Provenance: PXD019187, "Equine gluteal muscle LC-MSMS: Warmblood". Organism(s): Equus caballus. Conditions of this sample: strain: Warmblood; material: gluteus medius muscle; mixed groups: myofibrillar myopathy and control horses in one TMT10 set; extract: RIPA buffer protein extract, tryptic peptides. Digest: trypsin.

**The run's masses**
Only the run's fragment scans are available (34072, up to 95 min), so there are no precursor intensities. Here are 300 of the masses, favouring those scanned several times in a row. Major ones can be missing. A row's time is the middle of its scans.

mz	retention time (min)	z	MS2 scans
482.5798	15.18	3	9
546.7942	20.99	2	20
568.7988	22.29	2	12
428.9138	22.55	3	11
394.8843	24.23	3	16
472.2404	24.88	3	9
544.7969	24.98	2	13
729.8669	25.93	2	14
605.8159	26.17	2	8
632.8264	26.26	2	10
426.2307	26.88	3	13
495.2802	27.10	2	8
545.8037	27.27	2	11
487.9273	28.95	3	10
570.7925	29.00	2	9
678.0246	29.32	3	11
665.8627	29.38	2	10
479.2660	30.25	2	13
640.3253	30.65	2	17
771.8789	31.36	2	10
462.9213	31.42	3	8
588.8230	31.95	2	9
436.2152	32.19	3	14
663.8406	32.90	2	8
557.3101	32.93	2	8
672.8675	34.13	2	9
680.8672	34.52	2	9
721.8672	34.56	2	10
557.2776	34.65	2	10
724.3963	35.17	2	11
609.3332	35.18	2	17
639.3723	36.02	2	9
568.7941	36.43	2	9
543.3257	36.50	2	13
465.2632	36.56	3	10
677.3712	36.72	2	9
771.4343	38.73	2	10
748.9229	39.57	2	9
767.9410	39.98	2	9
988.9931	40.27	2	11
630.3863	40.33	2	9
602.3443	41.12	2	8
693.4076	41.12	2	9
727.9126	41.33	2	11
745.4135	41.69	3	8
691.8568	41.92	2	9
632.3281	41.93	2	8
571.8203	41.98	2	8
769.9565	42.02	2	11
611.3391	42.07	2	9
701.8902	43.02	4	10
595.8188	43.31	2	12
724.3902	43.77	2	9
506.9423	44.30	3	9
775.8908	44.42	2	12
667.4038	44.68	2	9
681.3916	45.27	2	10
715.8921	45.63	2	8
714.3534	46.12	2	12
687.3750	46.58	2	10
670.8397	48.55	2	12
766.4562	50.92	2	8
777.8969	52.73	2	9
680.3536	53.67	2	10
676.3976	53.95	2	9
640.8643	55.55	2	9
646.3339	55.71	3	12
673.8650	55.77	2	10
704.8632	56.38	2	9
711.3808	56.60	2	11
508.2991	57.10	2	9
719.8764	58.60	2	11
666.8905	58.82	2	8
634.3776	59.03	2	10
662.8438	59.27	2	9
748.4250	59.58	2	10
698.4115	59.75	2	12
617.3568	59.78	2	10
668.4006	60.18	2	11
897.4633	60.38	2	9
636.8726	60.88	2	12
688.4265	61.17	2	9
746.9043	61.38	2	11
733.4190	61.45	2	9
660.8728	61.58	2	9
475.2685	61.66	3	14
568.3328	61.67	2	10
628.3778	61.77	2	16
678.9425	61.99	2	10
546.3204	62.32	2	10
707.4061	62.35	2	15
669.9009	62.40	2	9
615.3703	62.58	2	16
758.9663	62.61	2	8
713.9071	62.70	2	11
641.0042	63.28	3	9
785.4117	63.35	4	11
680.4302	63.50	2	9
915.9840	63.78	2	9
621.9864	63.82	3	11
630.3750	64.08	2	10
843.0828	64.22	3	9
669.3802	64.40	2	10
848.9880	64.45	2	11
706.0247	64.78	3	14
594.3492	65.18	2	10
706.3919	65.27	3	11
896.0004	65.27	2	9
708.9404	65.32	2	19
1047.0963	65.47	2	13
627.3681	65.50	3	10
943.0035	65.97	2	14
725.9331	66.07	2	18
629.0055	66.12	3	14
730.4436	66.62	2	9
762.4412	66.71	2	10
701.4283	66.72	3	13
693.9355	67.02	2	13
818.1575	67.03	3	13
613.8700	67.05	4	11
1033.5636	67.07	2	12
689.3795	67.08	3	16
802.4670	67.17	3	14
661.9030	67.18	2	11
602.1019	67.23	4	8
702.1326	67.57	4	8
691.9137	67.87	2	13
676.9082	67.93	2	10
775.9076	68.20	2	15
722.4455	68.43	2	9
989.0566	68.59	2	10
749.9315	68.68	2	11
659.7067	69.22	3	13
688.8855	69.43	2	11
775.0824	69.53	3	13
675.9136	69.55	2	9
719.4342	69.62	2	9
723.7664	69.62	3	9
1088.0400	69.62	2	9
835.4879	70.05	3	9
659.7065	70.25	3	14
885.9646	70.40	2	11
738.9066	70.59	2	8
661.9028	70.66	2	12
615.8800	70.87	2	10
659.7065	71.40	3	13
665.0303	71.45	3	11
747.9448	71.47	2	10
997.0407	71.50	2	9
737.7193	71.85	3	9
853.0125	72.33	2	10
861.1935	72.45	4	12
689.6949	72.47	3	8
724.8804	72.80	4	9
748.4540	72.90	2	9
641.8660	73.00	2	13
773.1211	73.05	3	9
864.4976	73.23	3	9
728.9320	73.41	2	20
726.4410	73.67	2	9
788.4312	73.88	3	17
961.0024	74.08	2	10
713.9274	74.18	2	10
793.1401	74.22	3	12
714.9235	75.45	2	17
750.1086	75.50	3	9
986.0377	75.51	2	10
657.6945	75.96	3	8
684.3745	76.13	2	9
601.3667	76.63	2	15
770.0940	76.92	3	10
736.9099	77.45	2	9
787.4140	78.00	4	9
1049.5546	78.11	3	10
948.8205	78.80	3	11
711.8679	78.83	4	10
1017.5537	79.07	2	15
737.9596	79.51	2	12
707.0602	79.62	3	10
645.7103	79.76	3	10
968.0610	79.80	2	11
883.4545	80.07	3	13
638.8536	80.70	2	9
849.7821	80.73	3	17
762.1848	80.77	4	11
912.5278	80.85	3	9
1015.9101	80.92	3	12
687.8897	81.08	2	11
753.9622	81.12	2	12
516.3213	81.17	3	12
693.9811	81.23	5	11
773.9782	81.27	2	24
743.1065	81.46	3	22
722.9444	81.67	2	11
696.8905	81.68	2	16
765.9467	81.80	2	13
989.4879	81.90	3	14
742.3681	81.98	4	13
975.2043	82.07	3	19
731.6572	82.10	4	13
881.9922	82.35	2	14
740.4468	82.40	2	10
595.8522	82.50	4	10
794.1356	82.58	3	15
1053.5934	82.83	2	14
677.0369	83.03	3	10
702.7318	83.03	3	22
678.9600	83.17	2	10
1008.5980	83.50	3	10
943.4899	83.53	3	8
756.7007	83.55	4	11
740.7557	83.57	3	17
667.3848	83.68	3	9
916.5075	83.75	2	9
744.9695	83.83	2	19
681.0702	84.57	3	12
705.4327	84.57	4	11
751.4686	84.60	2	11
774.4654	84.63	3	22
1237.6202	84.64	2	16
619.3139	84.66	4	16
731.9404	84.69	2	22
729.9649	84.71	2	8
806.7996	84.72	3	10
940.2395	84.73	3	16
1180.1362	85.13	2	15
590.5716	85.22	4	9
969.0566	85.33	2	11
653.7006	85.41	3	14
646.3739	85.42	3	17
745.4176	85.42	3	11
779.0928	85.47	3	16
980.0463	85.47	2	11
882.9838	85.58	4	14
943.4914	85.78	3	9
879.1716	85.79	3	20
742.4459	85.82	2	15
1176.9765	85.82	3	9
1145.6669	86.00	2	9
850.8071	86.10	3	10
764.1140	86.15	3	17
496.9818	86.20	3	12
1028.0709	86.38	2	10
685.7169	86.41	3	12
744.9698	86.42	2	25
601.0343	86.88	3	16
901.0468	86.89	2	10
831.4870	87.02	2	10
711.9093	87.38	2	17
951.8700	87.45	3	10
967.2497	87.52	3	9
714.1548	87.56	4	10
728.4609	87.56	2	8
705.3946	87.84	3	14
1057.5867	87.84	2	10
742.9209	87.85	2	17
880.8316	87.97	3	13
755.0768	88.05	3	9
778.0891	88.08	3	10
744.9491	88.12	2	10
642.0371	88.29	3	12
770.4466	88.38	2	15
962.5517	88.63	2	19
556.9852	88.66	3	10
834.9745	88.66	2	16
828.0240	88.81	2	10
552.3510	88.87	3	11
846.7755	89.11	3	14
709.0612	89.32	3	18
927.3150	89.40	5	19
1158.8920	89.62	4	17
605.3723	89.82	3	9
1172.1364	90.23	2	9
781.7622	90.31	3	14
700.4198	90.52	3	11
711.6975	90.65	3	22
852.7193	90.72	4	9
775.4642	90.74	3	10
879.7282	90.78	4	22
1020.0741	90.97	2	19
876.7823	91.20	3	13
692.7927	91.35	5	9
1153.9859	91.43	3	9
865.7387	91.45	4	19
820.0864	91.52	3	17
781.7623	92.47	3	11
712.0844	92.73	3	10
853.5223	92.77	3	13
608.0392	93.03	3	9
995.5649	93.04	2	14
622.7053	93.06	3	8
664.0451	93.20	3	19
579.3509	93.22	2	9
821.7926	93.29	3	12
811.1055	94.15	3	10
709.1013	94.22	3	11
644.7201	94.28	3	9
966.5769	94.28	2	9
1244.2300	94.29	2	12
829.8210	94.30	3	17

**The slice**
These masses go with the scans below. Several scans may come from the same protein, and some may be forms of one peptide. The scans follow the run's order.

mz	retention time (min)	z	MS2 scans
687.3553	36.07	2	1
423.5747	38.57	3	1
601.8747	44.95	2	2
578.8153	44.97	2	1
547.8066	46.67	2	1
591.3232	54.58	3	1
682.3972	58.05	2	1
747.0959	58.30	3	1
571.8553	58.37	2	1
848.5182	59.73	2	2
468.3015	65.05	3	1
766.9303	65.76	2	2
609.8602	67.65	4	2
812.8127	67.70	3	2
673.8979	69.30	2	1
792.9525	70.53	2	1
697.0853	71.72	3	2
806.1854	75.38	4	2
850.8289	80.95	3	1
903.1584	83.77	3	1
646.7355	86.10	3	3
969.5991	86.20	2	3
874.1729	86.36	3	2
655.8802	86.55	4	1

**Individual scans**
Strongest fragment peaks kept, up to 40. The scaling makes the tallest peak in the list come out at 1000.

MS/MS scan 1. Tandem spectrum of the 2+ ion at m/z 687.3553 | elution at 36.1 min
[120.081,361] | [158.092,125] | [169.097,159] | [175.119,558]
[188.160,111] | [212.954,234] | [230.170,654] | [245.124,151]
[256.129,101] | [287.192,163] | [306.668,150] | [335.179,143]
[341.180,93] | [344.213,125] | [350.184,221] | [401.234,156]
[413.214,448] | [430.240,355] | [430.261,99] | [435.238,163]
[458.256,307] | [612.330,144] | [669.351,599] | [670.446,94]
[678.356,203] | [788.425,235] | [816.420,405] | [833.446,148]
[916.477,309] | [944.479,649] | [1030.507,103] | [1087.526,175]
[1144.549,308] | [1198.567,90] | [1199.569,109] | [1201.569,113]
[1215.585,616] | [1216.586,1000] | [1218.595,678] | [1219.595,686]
Candidate peptides:
  [TMT6plex]-GGGGPGGFQPASR [99%]
Protein: Purine rich element binding protein B (PURB, A0A9L0SWZ6)
Explained peaks:
ion	m/z
imm(F)	120.08
y1-NH3	158.09
int PA	169.10
y1	175.12
cleaved tag	230.17
y2-NH3	245.12
int PAS	256.13
b1	287.19
b2	344.21
b3	401.23
y4-NH3	413.21
y4	430.24
a4	430.26
b4	458.26
b6	612.33
b7	669.35
precursor-H2O 2+	678.36
a8	788.43
b8	816.42
b9	944.48
y11	1030.51
y12	1087.53

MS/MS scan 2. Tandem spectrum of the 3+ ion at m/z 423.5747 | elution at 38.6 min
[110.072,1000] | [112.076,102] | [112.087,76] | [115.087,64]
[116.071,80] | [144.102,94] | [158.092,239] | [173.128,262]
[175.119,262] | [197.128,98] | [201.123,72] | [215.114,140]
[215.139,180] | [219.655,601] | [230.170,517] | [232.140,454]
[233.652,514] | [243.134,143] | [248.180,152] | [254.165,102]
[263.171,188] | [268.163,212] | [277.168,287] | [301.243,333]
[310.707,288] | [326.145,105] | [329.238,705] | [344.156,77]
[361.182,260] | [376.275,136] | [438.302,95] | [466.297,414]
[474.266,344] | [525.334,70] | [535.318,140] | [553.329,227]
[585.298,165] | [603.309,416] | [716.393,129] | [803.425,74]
Candidate peptides:
  [TMT6plex]-VHSLEIEGR [99%]
Protein: Mitochondrial amidoxime reducing component 1 (MTARC1, A0A3Q2HLT2)
Explained peaks:
ion	m/z
imm(H)	110.07
imm(R-NH3)	112.09
y1-NH3	158.09
int SL-CO	173.13
y1	175.12
int SL	201.12
y2-NH3	215.11
int LE-CO	215.14
cleaved tag	230.17
y2	232.14
b2 2+	233.65
int LE	243.13
b3-H2O 2+	268.16
b3 2+	277.17
a1	301.24
b1	329.24
y3-NH3	344.16
y3	361.18
a2	438.30
b2	466.30
y4	474.27
a3	525.33
b3-H2O	535.32
b3	553.33
y5-H2O	585.30
y5	603.31
y6	716.39
y7	803.43

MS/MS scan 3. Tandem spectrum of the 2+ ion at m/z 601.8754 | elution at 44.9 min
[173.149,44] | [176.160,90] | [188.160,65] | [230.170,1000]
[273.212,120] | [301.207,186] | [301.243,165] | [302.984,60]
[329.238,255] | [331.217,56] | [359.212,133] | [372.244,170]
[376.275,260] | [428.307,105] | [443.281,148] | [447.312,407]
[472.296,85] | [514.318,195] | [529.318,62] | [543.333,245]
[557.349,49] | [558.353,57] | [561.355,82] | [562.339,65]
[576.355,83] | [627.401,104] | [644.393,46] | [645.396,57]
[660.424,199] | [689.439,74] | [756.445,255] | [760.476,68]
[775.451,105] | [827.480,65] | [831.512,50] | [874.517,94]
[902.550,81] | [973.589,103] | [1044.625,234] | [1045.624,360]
Candidate peptides:
  [TMT6plex]-AAAALEAK[TMT6plex] [99%]
Protein: Large ribosomal subunit protein uL4 (RPL4, F6VX41)
Explained peaks:
ion	m/z
cleaved tag	230.17
a1	273.21
b1	301.21
b2	372.24
y1	376.28
b3	443.28
y2	447.31
b4	514.32
y3	576.36
b5	627.40
y4	689.44
b6	756.45
y5	760.48
b7	827.48
y6	831.51
y7	902.55

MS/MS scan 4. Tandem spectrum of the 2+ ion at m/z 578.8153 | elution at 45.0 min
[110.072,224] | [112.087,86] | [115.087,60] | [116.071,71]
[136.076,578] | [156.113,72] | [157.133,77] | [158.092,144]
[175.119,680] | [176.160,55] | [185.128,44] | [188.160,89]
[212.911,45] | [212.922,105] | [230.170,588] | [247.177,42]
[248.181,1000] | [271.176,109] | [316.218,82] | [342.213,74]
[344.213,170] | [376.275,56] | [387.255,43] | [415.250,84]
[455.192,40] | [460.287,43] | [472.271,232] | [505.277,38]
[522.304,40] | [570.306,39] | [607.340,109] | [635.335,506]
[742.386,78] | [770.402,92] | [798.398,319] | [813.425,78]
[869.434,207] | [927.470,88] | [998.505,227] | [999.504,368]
Candidate peptides:
  [TMT6plex]-NAGYYALR [99%]
Protein: Pyruvate dehydrogenase phosphatase regulatory subunit, mitochondrial (PDPR, F6YND8)
Explained peaks:
ion	m/z
imm(R-NH3)	112.09
imm(Y)	136.08
int AL-CO	157.13
y1-NH3	158.09
y1	175.12
int AL	185.13
cleaved tag	230.17
y2-NH3	271.18
a1	316.22
y3-NH3	342.21
b1	344.21
a2	387.26
b2	415.25
int AGYY	455.19
b3	472.27
y4-NH3	505.28
y4	522.30
precursor-NH3 2+	570.31
a4	607.34
b4	635.34
y6	742.39
a5	770.40
b5	798.40
y7	813.43
b6	869.43

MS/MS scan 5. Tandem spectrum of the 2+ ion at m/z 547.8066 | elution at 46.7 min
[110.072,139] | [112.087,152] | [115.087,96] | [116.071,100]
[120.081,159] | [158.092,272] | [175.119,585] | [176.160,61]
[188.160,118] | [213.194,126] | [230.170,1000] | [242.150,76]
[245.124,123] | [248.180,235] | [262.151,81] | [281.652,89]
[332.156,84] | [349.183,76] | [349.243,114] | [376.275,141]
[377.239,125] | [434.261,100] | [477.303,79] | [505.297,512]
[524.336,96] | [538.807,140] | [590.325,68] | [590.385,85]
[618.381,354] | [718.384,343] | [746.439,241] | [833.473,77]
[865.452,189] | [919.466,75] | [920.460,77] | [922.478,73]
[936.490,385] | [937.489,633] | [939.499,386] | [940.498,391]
Candidate peptides:
  [TMT6plex]-FGALQSSR [99%]
Protein: Pyruvate dehydrogenase phosphatase regulatory subunit, mitochondrial (PDPR, F6YND8)
Explained peaks:
ion	m/z
imm(R-NH3)	112.09
imm(F)	120.08
y1-NH3	158.09
y1	175.12
cleaved tag	230.17
int LQ	242.15
y2-NH3	245.12
y2	262.15
y3-NH3	332.16
y3	349.18
a1	349.24
b1	377.24
b2	434.26
a3	477.30
b3	505.30
precursor-H2O 2+	538.81
y5	590.33
a4	590.39
b4	618.38
y7	718.38
b5	746.44
b6	833.47

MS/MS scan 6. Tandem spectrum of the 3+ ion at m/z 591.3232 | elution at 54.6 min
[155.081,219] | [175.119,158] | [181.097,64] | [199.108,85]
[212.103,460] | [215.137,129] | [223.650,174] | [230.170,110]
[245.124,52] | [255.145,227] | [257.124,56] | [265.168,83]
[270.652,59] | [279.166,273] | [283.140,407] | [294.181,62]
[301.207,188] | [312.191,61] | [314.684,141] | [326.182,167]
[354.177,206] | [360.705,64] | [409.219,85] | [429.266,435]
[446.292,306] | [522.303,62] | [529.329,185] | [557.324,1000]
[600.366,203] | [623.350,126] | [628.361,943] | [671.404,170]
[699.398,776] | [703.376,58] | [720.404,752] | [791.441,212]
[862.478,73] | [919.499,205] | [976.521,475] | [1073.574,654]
Candidate peptides:
  [TMT6plex]-AQQAAPGGAAPTIFSR [99%]
Protein: Histidine triad nucleotide binding protein 2 (HINT2, A0A9L0R5T6)
Explained peaks:
ion	m/z
int PG	155.08
y1	175.12
int PT-H2O	181.10
int PT	199.11
int PGG	212.10
int TI	215.14
cleaved tag	230.17
y2-NH3	245.12
int QQ	257.12
int APGG	283.14
int PTI-H2O	294.18
b1	301.21
int PTI	312.19
int PGGAA	354.18
y6 2+	360.71
y3	409.22
b2	429.27
y4	522.30
a3	529.33
b3	557.32
a4	600.37
y5	623.35
b4	628.36
a5	671.40
b5	699.40
y6-NH3	703.38
y6	720.40
y7	791.44
y8	862.48
y9	919.50
y10	976.52
y11	1073.57

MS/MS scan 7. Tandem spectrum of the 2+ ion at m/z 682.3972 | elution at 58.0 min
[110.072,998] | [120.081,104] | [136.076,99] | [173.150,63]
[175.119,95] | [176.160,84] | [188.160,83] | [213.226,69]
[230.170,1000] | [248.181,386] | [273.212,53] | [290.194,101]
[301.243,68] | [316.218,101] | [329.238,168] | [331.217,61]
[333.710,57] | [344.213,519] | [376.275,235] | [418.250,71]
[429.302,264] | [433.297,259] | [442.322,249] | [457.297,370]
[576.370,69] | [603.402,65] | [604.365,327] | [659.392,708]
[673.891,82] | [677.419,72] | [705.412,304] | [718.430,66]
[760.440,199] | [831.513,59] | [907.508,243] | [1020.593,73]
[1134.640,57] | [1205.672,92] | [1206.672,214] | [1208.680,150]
Candidate peptides:
  [TMT6plex]-NIFTPEGK[TMT6plex] [99%]
Protein: Solute carrier family 25 member 20 (SLC25A20, F7DCX4)
Explained peaks:
ion	m/z
imm(F)	120.08
cleaved tag	230.17
a1	316.22
b1	344.21
y1	376.28
a2	429.30
y2	433.30
b2	457.30
a3	576.37
b3	604.37
y4	659.39
precursor-NH3 2+	673.89
a4	677.42
b4	705.41
y5	760.44
y6	907.51
y7	1020.59

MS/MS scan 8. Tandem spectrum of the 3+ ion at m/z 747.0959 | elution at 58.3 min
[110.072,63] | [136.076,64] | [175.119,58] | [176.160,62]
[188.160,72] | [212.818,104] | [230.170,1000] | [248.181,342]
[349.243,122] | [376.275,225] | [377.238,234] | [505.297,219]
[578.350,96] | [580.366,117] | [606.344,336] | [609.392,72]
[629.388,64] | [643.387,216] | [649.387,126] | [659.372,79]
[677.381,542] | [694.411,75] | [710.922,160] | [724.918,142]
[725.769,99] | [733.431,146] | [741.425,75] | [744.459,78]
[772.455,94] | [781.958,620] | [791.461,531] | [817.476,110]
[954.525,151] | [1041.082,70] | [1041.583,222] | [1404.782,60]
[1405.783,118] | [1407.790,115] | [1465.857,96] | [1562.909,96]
Candidate peptides:
  [TMT6plex]-FQTAPPGK[TMT6plex]YPNGFK[TMT6plex] [99%]
Protein: Solute carrier family 25 member 20 (SLC25A20, F7DCX4)
Explained peaks:
ion	m/z
imm(Y)	136.08
cleaved tag	230.17
a1	349.24
y1	376.28
b1	377.24
b2	505.30
a3	578.35
y3	580.37
b3	606.34
int PPGK[TMT6plex]	609.39
b8 2+	643.39
a4	649.39
b4-H2O	659.37
b4	677.38
y4	694.41
b9 2+	724.92
y9 2+	733.43
precursor-NH3 3+	741.43
int PPGK[TMT6plex]Y	772.46
y10 2+	781.96
y5	791.46
y11 2+	817.48
y6	954.53
y9	1465.86
y10	1562.91

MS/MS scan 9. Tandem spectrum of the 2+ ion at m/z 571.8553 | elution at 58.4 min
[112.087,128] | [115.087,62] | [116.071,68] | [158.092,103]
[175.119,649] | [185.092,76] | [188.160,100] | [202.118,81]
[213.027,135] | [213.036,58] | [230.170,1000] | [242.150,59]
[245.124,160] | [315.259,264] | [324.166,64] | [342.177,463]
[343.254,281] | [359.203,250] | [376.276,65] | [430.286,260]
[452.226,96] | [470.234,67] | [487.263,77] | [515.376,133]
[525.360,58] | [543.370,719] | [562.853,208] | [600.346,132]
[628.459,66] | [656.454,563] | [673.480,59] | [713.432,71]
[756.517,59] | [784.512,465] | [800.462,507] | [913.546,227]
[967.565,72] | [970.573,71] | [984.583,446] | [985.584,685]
Candidate peptides:
  [TMT6plex]-LSLIQPSR [99%]
Protein: Phosphoserine phosphatase (PSPH, A0A9L0RMD7)
Explained peaks:
ion	m/z
imm(R-NH3)	112.09
y1-NH3	158.09
y1	175.12
int PS	185.09
cleaved tag	230.17
int IQ	242.15
y2-NH3	245.12
a1	315.26
y3-NH3	342.18
b1	343.25
y3	359.20
b2	430.29
y4-NH3	470.23
y4	487.26
a3	515.38
b3-H2O	525.36
b3	543.37
precursor-H2O 2+	562.85
y5	600.35
a4	628.46
b4	656.45
y6	713.43
a5	756.52
b5	784.51
y7	800.46

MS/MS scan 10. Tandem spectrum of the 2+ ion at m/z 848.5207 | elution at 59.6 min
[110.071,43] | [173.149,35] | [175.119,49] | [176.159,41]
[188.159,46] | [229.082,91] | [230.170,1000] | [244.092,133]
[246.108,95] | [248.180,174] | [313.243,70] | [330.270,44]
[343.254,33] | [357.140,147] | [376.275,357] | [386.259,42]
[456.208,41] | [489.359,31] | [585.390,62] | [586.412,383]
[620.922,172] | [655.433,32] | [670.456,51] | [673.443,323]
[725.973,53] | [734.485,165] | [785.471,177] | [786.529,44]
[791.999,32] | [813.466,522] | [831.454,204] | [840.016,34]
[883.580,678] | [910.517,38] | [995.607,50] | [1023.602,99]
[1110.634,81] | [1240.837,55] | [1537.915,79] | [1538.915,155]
Candidate peptides:
  [Acetyl]-ADQVK[TMT6plex]PISPLK[TMT6plex] [99%]
Protein: Solute carrier family 25 member 20 (SLC25A20, F7DCX4)
Explained peaks:
ion	m/z
b2	229.08
cleaved tag	230.17
int DQ	244.09
b3	357.14
y1	376.28
b4	456.21
y2	489.36
int QVK[TMT6plex]	585.39
y3	586.41
y7 2+	620.92
y4-H2O	655.43
y8 2+	670.46
y4	673.44
y9-NH3 2+	725.97
y9 2+	734.49
a5	785.47
y5	786.53
y10 2+	792.00
b5	813.47
precursor-NH3 2+	840.02
y6	883.58
b6	910.52
a7	995.61
b7	1023.60
b8	1110.63
y7	1240.84

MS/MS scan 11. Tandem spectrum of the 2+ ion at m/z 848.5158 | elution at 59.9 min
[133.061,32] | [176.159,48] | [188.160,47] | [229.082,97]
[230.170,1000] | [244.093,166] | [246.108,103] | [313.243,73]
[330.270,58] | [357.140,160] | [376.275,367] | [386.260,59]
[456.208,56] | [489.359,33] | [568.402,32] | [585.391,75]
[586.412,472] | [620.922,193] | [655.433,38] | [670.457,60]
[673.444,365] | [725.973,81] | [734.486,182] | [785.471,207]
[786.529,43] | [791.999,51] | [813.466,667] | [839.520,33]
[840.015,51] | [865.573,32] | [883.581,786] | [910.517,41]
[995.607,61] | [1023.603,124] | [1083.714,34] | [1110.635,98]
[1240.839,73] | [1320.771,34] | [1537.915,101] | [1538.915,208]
Same precursor as scan 10 and at about the same time. The peaks in common include that scan's y4, y5, y6, y7, y7 2+, y8 2+, y9 2+ and y10 2+.
Candidate peptides:
  [Acetyl]-ADQVK[TMT6plex]PISPLK[TMT6plex] [99%]
Protein: Solute carrier family 25 member 20 (SLC25A20, F7DCX4)
Explained peaks:
ion	m/z
b2	229.08
cleaved tag	230.17
int DQ	244.09
b3	357.14
y1	376.28
b4	456.21
y2	489.36
y3-H2O	568.40
int QVK[TMT6plex]	585.39
y3	586.41
y7 2+	620.92
y4-H2O	655.43
y8 2+	670.46
y4	673.44
y9-NH3 2+	725.97
y9 2+	734.49
a5	785.47
y5	786.53
y10 2+	792.00
b5	813.47
precursor-H2O 2+	839.52
precursor-NH3 2+	840.02
y6-H2O	865.57
y6	883.58
b6	910.52
a7	995.61
b7	1023.60
b8	1110.64
y7	1240.84
b10	1320.77

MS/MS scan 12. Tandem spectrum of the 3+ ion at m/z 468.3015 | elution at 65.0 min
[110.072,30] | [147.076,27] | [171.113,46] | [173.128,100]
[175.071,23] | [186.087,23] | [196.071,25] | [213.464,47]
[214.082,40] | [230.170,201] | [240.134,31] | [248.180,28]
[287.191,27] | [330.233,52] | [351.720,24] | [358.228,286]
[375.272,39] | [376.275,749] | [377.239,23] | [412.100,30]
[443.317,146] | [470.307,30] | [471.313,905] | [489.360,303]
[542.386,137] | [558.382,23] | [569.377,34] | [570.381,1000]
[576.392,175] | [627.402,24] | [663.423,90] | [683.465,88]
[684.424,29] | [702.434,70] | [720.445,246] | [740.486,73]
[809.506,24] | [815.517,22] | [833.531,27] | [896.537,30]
Candidate peptides:
  [TMT6plex]-GALVLGSSLK[TMT6plex] [99%]
Protein: glycogenin glucosyltransferase (GYG1, A0A9L0SQX5)
Explained peaks:
ion	m/z
int SS-CO	147.08
int LG	171.11
int SS	175.07
cleaved tag	230.17
b1	287.19
a2	330.23
y5-H2O 2+	351.72
b2	358.23
y1	376.28
a3	443.32
b3	471.31
y2	489.36
a4	542.39
y3-H2O	558.38
b4	570.38
y3	576.39
y4	663.42
b5	683.47
y5-H2O	702.43
y5	720.45
b6	740.49
b7-H2O	809.51
y6-H2O	815.52
y6	833.53
b8-H2O	896.54

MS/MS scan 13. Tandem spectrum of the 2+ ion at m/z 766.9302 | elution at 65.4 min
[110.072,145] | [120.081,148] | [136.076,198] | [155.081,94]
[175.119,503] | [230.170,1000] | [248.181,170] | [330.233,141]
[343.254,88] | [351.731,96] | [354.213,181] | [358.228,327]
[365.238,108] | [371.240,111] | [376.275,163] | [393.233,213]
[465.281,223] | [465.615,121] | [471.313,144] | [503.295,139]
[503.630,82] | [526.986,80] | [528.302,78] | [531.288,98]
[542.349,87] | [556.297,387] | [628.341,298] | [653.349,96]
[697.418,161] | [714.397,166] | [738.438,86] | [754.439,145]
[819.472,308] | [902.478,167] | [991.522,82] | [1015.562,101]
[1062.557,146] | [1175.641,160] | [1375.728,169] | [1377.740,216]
Candidate peptides:
  [TMT6plex]-QLAGDSTIFPVR [99%]
Protein: D-aspartate oxidase (DDO, A0A3Q2HTI1)
Explained peaks:
ion	m/z
imm(F)	120.08
y1	175.12
cleaved tag	230.17
a1	330.23
y3-NH3	354.21
b1	358.23
y3	371.24
b2	471.31
b3	542.35
b5	714.40
y7	819.47
b7	902.48
y9	991.52
b8	1015.56
y10	1062.56
y11	1175.64

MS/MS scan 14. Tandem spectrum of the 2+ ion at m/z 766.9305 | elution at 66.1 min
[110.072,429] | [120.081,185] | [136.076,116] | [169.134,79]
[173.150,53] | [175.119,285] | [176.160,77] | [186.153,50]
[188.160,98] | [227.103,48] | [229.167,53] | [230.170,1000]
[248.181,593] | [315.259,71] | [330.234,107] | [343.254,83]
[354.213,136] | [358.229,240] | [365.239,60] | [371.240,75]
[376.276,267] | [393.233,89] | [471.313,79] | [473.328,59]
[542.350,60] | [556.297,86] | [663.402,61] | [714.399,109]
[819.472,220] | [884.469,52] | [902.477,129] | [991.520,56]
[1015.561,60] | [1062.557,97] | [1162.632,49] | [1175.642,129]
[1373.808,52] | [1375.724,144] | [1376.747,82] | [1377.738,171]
Same precursor as scan 13. Shared peaks include that scan's b7, b8, y1, y3, y7, y9, y10 and y11.
Candidate peptides:
  [TMT6plex]-QLAGDSTIFPVR [99%]
Protein: D-aspartate oxidase (DDO, A0A3Q2HTI1)
Explained peaks:
ion	m/z
imm(F)	120.08
y1	175.12
cleaved tag	230.17
a1	330.23
y3-NH3	354.21
b1	358.23
y3	371.24
b2	471.31
b3	542.35
b5	714.40
y7	819.47
b7-H2O	884.47
b7	902.48
y9	991.52
b8	1015.56
y10	1062.56
b9	1162.63
y11	1175.64

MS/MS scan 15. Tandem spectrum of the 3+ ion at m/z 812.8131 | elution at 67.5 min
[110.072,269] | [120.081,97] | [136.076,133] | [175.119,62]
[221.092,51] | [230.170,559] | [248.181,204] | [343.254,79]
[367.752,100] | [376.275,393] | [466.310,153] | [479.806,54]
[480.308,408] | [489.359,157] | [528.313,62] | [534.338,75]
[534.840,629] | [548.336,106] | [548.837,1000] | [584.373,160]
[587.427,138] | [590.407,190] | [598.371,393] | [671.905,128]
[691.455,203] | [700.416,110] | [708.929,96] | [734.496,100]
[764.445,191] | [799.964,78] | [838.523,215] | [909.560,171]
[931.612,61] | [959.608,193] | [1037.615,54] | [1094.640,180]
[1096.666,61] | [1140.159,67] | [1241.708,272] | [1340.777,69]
Candidate peptides:
  [TMT6plex]-K[TMT6plex]FPQHVFGQAFTTLK[TMT6plex] [99%]
Protein: D-aspartate oxidase (DDO, A0A3Q2HTI1)
Explained peaks:
ion	m/z
imm(H)	110.07
imm(F)	120.08
cleaved tag	230.17
b2 2+	367.75
y1	376.28
b4 2+	480.31
y2	489.36
b5 2+	548.84
b1	587.43
y3	590.41
b6 2+	598.37
b7 2+	671.91
y4	691.46
b8 2+	700.42
b2	734.50
b9 2+	764.45
b10 2+	799.96
y5	838.52
y6	909.56
a4	931.61
b4	959.61
y7	1037.62
y8	1094.64
b5	1096.67
y9	1241.71
y10	1340.78

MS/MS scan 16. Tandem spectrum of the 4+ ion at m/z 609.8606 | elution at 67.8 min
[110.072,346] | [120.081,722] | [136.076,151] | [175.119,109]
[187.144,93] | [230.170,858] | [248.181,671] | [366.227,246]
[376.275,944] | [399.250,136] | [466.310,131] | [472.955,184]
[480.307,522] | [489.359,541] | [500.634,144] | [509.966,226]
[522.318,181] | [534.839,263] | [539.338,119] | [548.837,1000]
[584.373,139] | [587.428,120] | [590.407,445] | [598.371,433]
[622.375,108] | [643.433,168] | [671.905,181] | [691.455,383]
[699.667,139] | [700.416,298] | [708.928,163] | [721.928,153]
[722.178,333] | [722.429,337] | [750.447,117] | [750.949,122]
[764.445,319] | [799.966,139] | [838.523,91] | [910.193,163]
The same neutral mass as scan 15, in a different charge state and at about the same time. Recurring here: scan 15's b8 2+, b9 2+, b10 2+, y1, y2, y3, y4 and y5.
Candidate peptides:
  [TMT6plex]-K[TMT6plex]FPQHVFGQAFTTLK[TMT6plex] [99%]
Protein: D-aspartate oxidase (DDO, A0A3Q2HTI1)
Explained peaks:
ion	m/z
imm(H)	110.07
imm(F)	120.08
cleaved tag	230.17
b5 3+	366.23
y1	376.28
b6 3+	399.25
b4 2+	480.31
y2	489.36
b9 3+	509.97
b5 2+	548.84
b1	587.43
y3	590.41
b6 2+	598.37
b7 2+	671.91
y4	691.46
b8 2+	700.42
b9 2+	764.45
b10 2+	799.97
y5	838.52

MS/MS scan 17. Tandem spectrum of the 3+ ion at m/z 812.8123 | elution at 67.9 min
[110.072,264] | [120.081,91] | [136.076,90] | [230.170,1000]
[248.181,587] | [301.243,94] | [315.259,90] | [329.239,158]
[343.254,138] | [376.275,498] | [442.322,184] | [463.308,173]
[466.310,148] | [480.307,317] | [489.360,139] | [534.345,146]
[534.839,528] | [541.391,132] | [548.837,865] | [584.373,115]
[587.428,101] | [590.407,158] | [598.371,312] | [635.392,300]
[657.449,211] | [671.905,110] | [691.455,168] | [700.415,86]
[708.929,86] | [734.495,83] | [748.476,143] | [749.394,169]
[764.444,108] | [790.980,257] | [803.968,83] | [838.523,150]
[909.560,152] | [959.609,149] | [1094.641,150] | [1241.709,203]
Same neutral mass as scan 16, at another charge and at about the same time. The peaks in common include that scan's b7 2+, b8 2+, b9 2+, y1, y2, y3, y4 and y5.
Candidate peptides:
  [TMT6plex]-K[TMT6plex]FPQHVFGQAFTTLK[TMT6plex] [99%]
Protein: D-aspartate oxidase (DDO, A0A3Q2HTI1)
Explained peaks:
ion	m/z
imm(H)	110.07
imm(F)	120.08
cleaved tag	230.17
y1	376.28
b4 2+	480.31
y2	489.36
b5 2+	548.84
b1	587.43
y3	590.41
b6 2+	598.37
b7 2+	671.91
y4	691.46
b8 2+	700.42
b2	734.50
b9 2+	764.44
y5	838.52
y6	909.56
b4	959.61
y8	1094.64
y9	1241.71

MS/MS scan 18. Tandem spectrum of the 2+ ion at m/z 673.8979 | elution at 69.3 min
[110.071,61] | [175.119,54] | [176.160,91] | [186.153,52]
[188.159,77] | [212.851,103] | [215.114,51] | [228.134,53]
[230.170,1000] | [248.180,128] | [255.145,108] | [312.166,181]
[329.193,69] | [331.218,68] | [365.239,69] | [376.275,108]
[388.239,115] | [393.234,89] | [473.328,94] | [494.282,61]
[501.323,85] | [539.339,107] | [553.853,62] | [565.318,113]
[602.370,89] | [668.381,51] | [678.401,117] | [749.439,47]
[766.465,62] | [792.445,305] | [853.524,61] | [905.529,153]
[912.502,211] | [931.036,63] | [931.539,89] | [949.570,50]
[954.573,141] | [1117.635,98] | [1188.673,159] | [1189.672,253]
Candidate peptides:
  [TMT6plex]-YTALNLIGPR [99%]
Protein: Pyruvate dehydrogenase phosphatase regulatory subunit, mitochondrial (PDPR, F6YND8)
Explained peaks:
ion	m/z
y1	175.12
cleaved tag	230.17
y2-NH3	255.15
y3-NH3	312.17
y3	329.19
a1	365.24
b1	393.23
b2	494.28
b3	565.32
b4	678.40
b5	792.45
y8	853.52
b6	905.53
y9	954.57

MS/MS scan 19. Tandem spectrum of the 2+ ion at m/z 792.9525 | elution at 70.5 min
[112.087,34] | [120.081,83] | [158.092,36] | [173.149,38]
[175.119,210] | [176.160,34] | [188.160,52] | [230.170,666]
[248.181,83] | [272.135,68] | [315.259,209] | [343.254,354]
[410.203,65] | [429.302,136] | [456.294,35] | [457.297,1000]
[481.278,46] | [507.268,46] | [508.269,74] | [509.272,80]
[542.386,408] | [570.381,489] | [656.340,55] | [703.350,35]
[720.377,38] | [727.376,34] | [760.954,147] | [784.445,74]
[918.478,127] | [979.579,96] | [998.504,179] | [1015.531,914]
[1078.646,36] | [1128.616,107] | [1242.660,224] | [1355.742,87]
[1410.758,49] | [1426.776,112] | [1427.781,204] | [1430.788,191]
Candidate peptides:
  [TMT6plex]-LNIPPTNVFANR [99%]
Protein: Phosphoserine phosphatase (PSPH, A0A9L0RMD7)
Explained peaks:
ion	m/z
imm(R-NH3)	112.09
imm(F)	120.08
y1-NH3	158.09
y1	175.12
cleaved tag	230.17
y2-NH3	272.14
a1	315.26
b1	343.25
int PPTN	410.20
a2	429.30
b2	457.30
y4	507.27
y9 2+	508.27
int PPTNV	509.27
a3	542.39
b3	570.38
int PPTNVF	656.34
y6-NH3	703.35
y6	720.38
precursor-NH3 2+	784.45
y8	918.48
b7	979.58
y9-NH3	998.50
y9	1015.53
b8	1078.65
y10	1128.62
y11	1242.66

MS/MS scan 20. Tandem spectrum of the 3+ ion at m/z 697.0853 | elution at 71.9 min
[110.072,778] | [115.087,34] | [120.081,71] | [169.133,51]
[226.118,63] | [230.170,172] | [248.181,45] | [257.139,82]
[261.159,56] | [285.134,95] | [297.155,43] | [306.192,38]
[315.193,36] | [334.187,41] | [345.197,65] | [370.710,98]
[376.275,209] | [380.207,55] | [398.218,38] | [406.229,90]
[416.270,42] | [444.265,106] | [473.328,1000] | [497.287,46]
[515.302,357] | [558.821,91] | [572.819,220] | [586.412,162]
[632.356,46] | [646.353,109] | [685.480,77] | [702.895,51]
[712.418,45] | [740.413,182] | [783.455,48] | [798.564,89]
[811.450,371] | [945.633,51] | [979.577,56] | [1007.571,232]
Candidate peptides:
  [TMT6plex]-DVAPQAPVHFLVIPK[TMT6plex] [99%]
Protein: Histidine triad nucleotide binding protein 2 (HINT2, A0A9L0R5T6)
Explained peaks:
ion	m/z
imm(H)	110.07
imm(F)	120.08
int PQ	226.12
cleaved tag	230.17
int HF-CO	257.14
int FL	261.16
int HF	285.13
int APQ	297.16
int PVH	334.19
b1	345.20
y1	376.28
int HFL	398.22
a2	416.27
b2	444.27
y2	473.33
b3-H2O	497.29
b3	515.30
b9 2+	572.82
y3	586.41
b10 2+	646.35
y4	685.48
b11 2+	702.90
a5	712.42
b5	740.41
a6	783.46
y5	798.56
b6	811.45
y6	945.63
a8	979.58
b8	1007.57

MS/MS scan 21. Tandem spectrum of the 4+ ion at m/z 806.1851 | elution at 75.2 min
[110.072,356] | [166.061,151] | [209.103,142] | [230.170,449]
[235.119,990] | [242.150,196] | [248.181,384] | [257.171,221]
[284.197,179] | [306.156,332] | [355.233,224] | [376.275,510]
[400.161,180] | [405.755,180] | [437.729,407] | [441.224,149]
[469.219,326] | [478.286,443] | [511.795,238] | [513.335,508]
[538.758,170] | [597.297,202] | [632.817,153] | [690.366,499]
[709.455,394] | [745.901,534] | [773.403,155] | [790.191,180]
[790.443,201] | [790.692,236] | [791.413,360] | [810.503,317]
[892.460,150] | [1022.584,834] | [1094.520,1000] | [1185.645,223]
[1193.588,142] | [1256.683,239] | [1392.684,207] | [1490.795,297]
Candidate peptides:
  [TMT6plex]-FTPDTTSDVAAGILIPHAYPDTPVHK[TMT6plex] [99%]
Protein: a variant or close relative of D-aspartate oxidase (DDO, A0A3Q2HTI1)
Explained peaks:
ion	m/z
imm(H)	110.07
int HA	209.10
cleaved tag	230.17
int PH	235.12
int VAA	242.15
y2 2+	257.17
int GIL	284.20
int PHA	306.16
y4 2+	355.23
y1	376.28
y5 2+	405.76
int PHAY	469.22
b2	478.29
y7 2+	511.80
y2	513.34
b4	690.37
y4	709.46
y11 2+	745.90
b5-H2O	773.40
b5	791.41
y5	810.50
b6	892.46
y7	1022.58
b8	1094.52
y8	1185.65
b9	1193.59
y9	1256.68
b12	1392.68
y11	1490.80

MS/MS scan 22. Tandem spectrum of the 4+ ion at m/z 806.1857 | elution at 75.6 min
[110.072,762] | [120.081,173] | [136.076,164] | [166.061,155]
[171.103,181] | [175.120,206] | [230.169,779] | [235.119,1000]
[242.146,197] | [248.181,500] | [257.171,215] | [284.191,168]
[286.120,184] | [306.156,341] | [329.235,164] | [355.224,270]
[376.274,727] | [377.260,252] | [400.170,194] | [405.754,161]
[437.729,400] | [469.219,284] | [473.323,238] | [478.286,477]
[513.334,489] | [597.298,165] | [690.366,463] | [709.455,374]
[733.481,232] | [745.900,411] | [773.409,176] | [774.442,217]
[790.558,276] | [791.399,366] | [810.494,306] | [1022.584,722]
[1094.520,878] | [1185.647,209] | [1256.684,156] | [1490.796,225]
Same precursor as scan 21 and at about the same time. The peaks in common include that scan's y2 2+, y4, y5 2+, y7, y8, y9, y11 and y11 2+.
Candidate peptides:
  [TMT6plex]-FTPDTTSDVAAGILIPHAYPDTPVHK[TMT6plex] [90%]
Protein: a variant or close relative of D-aspartate oxidase (DDO, A0A3Q2HTI1)
Explained peaks:
ion	m/z
imm(H)	110.07
imm(F)	120.08
imm(Y)	136.08
cleaved tag	230.17
int PH	235.12
y2 2+	257.17
int PHA	306.16
y1	376.27
y5 2+	405.75
int PHAY	469.22
b2	478.29
y2	513.33
b4	690.37
y4	709.46
y11 2+	745.90
b5-H2O	773.41
y7	1022.58
b8	1094.52
y8	1185.65
y9	1256.68
y11	1490.80

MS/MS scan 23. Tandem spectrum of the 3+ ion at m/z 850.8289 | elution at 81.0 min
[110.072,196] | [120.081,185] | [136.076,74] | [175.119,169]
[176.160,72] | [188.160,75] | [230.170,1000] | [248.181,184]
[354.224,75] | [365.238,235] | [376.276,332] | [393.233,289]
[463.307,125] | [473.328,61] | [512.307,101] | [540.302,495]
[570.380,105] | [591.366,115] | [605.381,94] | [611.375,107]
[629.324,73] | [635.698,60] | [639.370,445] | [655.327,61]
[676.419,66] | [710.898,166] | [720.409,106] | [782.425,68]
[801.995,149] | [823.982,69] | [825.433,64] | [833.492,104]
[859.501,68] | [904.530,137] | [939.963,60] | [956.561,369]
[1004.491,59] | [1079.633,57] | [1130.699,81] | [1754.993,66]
Candidate peptides:
  [TMT6plex]-YFVPPDK[TMT6plex]DLLALEQSK[TMT6plex] [99%]
Protein: Pyruvate dehydrogenase phosphatase regulatory subunit, mitochondrial (PDPR, F6YND8)
Explained peaks:
ion	m/z
imm(F)	120.08
imm(Y)	136.08
cleaved tag	230.17
a1	365.24
y1	376.28
b1	393.23
y2	463.31
a2	512.31
b2	540.30
y3	591.37
a3	611.38
b3	639.37
b8 2+	710.90
y4	720.41
int PPDK[TMT6plex]D	782.43
y10 2+	802.00
b10 2+	823.98
b11 2+	859.50
y6	904.53
y13 2+	956.56
y15 2+	1079.63
y8	1130.70

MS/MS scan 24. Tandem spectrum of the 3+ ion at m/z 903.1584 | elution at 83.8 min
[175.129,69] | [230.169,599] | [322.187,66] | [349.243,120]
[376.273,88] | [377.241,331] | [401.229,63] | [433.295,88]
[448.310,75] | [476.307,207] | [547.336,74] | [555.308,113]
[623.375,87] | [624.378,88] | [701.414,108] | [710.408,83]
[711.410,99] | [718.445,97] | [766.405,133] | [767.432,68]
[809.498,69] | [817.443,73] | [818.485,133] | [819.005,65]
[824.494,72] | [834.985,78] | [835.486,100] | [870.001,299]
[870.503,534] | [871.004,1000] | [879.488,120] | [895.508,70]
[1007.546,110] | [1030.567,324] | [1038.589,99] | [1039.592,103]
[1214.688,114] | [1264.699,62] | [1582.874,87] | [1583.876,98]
Candidate peptides:
  [TMT6plex]-GGGPGPGGLQSGQTIALPAQGLIEFR [90%]
Protein: Purine rich element binding protein B (PURB, A0A9L0SWZ6)
Explained peaks:
ion	m/z
cleaved tag	230.17
y2	322.19
b5	555.31
b8	766.41
b9	879.49
b10	1007.55
y9	1030.57
y11	1214.69

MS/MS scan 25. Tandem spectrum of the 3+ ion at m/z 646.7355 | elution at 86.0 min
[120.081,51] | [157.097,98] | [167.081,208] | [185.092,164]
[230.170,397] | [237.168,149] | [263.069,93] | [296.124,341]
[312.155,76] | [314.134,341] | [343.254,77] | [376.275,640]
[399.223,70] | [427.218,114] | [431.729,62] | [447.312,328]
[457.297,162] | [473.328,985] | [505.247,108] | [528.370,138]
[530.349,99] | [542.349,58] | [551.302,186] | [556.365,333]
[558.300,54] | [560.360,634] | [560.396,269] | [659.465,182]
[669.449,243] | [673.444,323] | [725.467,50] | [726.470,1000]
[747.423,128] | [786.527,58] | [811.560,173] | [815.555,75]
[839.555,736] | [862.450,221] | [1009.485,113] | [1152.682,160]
Candidate peptides:
  [TMT6plex]-LNVIGIPSEIISPK[TMT6plex] [99%]
Protein: Pyruvate dehydrogenase phosphatase regulatory subunit, mitochondrial (PDPR, F6YND8)
Explained peaks:
ion	m/z
int PS-CO	157.10
int PS-H2O	167.08
int PS	185.09
cleaved tag	230.17
y2 2+	237.17
int PSE-H2O	296.12
int PSE	314.13
b1	343.25
y1	376.28
int IPSE	427.22
b2	457.30
y2	473.33
a3	528.37
y3-H2O	542.35
b3	556.37
y3	560.36
b4	669.45
y4	673.44
b5	726.47
y5	786.53
a6	811.56
b6	839.56
b9	1152.68
Apparently also in the isolation window: [TMT6plex]-FSSPVDM[Oxidation]LGVVLAK[TMT6plex] (3+), giving y2 447.31, b3 551.30, y3 560.40, y4 659.47, b5 747.42, y6 815.56, b6 862.45, b7 1009.49

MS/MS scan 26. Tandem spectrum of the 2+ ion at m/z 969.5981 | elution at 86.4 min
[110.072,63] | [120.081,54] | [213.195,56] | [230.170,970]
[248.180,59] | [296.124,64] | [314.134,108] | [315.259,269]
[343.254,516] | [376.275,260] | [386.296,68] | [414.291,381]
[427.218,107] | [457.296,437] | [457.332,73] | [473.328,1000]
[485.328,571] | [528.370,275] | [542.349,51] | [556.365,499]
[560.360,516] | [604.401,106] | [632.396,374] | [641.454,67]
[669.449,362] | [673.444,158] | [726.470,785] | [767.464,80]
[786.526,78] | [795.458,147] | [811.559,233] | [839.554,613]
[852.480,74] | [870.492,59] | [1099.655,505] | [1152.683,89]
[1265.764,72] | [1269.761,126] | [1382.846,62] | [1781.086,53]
Same neutral mass as scan 25, at another charge and at about the same time. Recurring here: that scan's b5, b6, b9, y1, y2, y3, y4 and y5.
Candidate peptides:
  [TMT6plex]-LNVIGIPSEIISPK[TMT6plex] [99%]
Protein: Pyruvate dehydrogenase phosphatase regulatory subunit, mitochondrial (PDPR, F6YND8)
Explained peaks:
ion	m/z
cleaved tag	230.17
int PSE-H2O	296.12
int PSE	314.13
a1	315.26
b1	343.25
y1	376.28
int IPSE	427.22
b2	457.30
y2	473.33
a3	528.37
y3-H2O	542.35
b3	556.37
y3	560.36
a4	641.45
b4	669.45
y4	673.44
b5	726.47
y5	786.53
a6	811.56
b6	839.55
y8	1099.66
b9	1152.68
b10	1265.76
y10	1269.76
y11	1382.85

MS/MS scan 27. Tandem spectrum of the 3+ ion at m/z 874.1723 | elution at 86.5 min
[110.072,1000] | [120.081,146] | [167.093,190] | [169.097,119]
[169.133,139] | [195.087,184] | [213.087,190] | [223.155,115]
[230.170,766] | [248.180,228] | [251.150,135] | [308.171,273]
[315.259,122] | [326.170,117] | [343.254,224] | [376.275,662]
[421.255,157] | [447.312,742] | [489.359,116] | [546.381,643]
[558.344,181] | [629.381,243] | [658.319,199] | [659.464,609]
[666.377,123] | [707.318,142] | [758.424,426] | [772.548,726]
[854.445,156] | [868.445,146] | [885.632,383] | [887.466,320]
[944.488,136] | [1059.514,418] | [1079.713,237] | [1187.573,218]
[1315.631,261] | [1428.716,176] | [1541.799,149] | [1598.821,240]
Candidate peptides:
  [TMT6plex]-ISQAEEGDQQLLGHLLLVAK[TMT6plex] [99%]
Protein: Histidine triad nucleotide binding protein 2 (HINT2, A0A9L0R5T6)
Explained peaks:
ion	m/z
imm(H)	110.07
int GH-CO	167.09
int GH	195.09
int HL-CO	223.16
cleaved tag	230.17
int HL	251.15
int LGH	308.17
a1	315.26
b1	343.25
y1	376.28
int LLGH	421.26
y2	447.31
y3	546.38
b3	558.34
b4	629.38
y4	659.46
b5	758.42
y5	772.55
b14 2+	868.45
y6	885.63
b6	887.47
b7	944.49
b8	1059.51
y8	1079.71
b9	1187.57
b10	1315.63
b11	1428.72
b12	1541.80
b13	1598.82

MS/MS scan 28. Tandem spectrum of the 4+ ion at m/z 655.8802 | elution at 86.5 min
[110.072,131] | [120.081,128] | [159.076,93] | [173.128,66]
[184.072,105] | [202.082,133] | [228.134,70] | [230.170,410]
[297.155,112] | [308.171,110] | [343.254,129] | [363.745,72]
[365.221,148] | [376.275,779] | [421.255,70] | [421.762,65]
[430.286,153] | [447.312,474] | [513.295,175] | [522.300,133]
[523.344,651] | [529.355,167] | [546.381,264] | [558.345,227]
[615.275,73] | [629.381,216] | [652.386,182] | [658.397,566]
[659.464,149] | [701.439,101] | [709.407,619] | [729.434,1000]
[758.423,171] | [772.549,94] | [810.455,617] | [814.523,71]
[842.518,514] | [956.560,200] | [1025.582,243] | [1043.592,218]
Same neutral mass as scan 27, at another charge and at about the same time. The peaks in common include that scan's b3, b4, b5, y1, y2, y3, y4 and y5.
Candidate peptides:
  [TMT6plex]-ISQAEEGDQQLLGHLLLVAK[TMT6plex] [99%]
Protein: Histidine triad nucleotide binding protein 2 (HINT2, A0A9L0R5T6)
Explained peaks:
ion	m/z
imm(H)	110.07
cleaved tag	230.17
int LGH	308.17
b1	343.25
y1	376.28
int LLGH	421.26
b2	430.29
y2	447.31
y3-NH3	529.36
y3	546.38
b3	558.35
b4	629.38
y4	659.46
b5	758.42
y5	772.55
Apparently also in the isolation window: [TMT6plex]-LSVEALNSLTGEFK[TMT6plex] (3+), giving y2 523.34, y3 652.39, b4 658.40, y4 709.41, b5 729.43, y5 810.46, b6 842.52, b7 956.56, b8 1043.59

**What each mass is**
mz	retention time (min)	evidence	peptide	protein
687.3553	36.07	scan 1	[TMT6plex]-GGGGPGGFQPASR	PURB
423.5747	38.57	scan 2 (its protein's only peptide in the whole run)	[TMT6plex]-VHSLEIEGR	MTARC1 (rests on one peptide)
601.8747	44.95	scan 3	[TMT6plex]-AAAALEAK[TMT6plex]	RPL4
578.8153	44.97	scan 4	[TMT6plex]-NAGYYALR	PDPR
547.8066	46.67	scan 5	[TMT6plex]-FGALQSSR	PDPR
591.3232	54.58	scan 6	[TMT6plex]-AQQAAPGGAAPTIFSR	HINT2
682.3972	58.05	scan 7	[TMT6plex]-NIFTPEGK[TMT6plex]	SLC25A20
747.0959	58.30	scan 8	[TMT6plex]-FQTAPPGK[TMT6plex]YPNGFK[TMT6plex]	SLC25A20
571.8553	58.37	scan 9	[TMT6plex]-LSLIQPSR	PSPH
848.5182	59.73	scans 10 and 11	[Acetyl]-ADQVK[TMT6plex]PISPLK[TMT6plex]	SLC25A20
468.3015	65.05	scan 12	[TMT6plex]-GALVLGSSLK[TMT6plex]	GYG1
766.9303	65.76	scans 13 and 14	[TMT6plex]-QLAGDSTIFPVR	DDO
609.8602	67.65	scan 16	[TMT6plex]-K[TMT6plex]FPQHVFGQAFTTLK[TMT6plex]	DDO
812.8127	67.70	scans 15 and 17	[TMT6plex]-K[TMT6plex]FPQHVFGQAFTTLK[TMT6plex]	DDO
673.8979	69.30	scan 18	[TMT6plex]-YTALNLIGPR	PDPR
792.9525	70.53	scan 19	[TMT6plex]-LNIPPTNVFANR	PSPH
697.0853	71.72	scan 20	[TMT6plex]-DVAPQAPVHFLVIPK[TMT6plex]	HINT2
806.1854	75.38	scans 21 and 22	[TMT6plex]-FTPDTTSDVAAGILIPHAYPDTPVHK[TMT6plex]	a variant or close relative of DDO
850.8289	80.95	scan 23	[TMT6plex]-YFVPPDK[TMT6plex]DLLALEQSK[TMT6plex]	PDPR
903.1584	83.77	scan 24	[TMT6plex]-GGGPGPGGLQSGQTIALPAQGLIEFR	PURB
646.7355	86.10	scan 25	[TMT6plex]-LNVIGIPSEIISPK[TMT6plex]	PDPR
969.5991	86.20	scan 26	[TMT6plex]-LNVIGIPSEIISPK[TMT6plex]	PDPR
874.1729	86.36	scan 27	[TMT6plex]-ISQAEEGDQQLLGHLLLVAK[TMT6plex]	HINT2
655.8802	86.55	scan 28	[TMT6plex]-ISQAEEGDQQLLGHLLLVAK[TMT6plex]	HINT2

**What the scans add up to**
- Scans 1 and 24: 2 peptides of Purine rich element binding protein B (PURB, A0A9L0SWZ6). These scans cover residues 99-111 and 243-268 of its 427 residues.
- Scans 4, 5, 18, 23, 25 and 26: 5 peptides of Pyruvate dehydrogenase phosphatase regulatory subunit, mitochondrial (PDPR, F6YND8). These scans cover residues 146-159, 419-426, 483-498, 620-629 and 703-710 of its 903 residues.
- Scans 6, 20, 27 and 28: 3 peptides of Histidine triad nucleotide binding protein 2 (HINT2, A0A9L0R5T6). These scans cover residues 33-48, 70-84 and 90-109 of its 153 residues.
- Scans 7, 8, 10 and 11: 3 peptides of Solute carrier family 25 member 20 (SLC25A20, F7DCX4). These scans cover residues 2-12, 241-248 and 283-296 of its 347 residues.
- Scans 9 and 19: 2 peptides of Phosphoserine phosphatase (PSPH, A0A9L0RMD7). These scans cover residues 66-73 and 123-134 of its 240 residues.
- Scans 13, 14, 15, 16, 17, 21 and 22: 3 peptides of D-aspartate oxidase (DDO, A0A3Q2HTI1) or of its close relatives.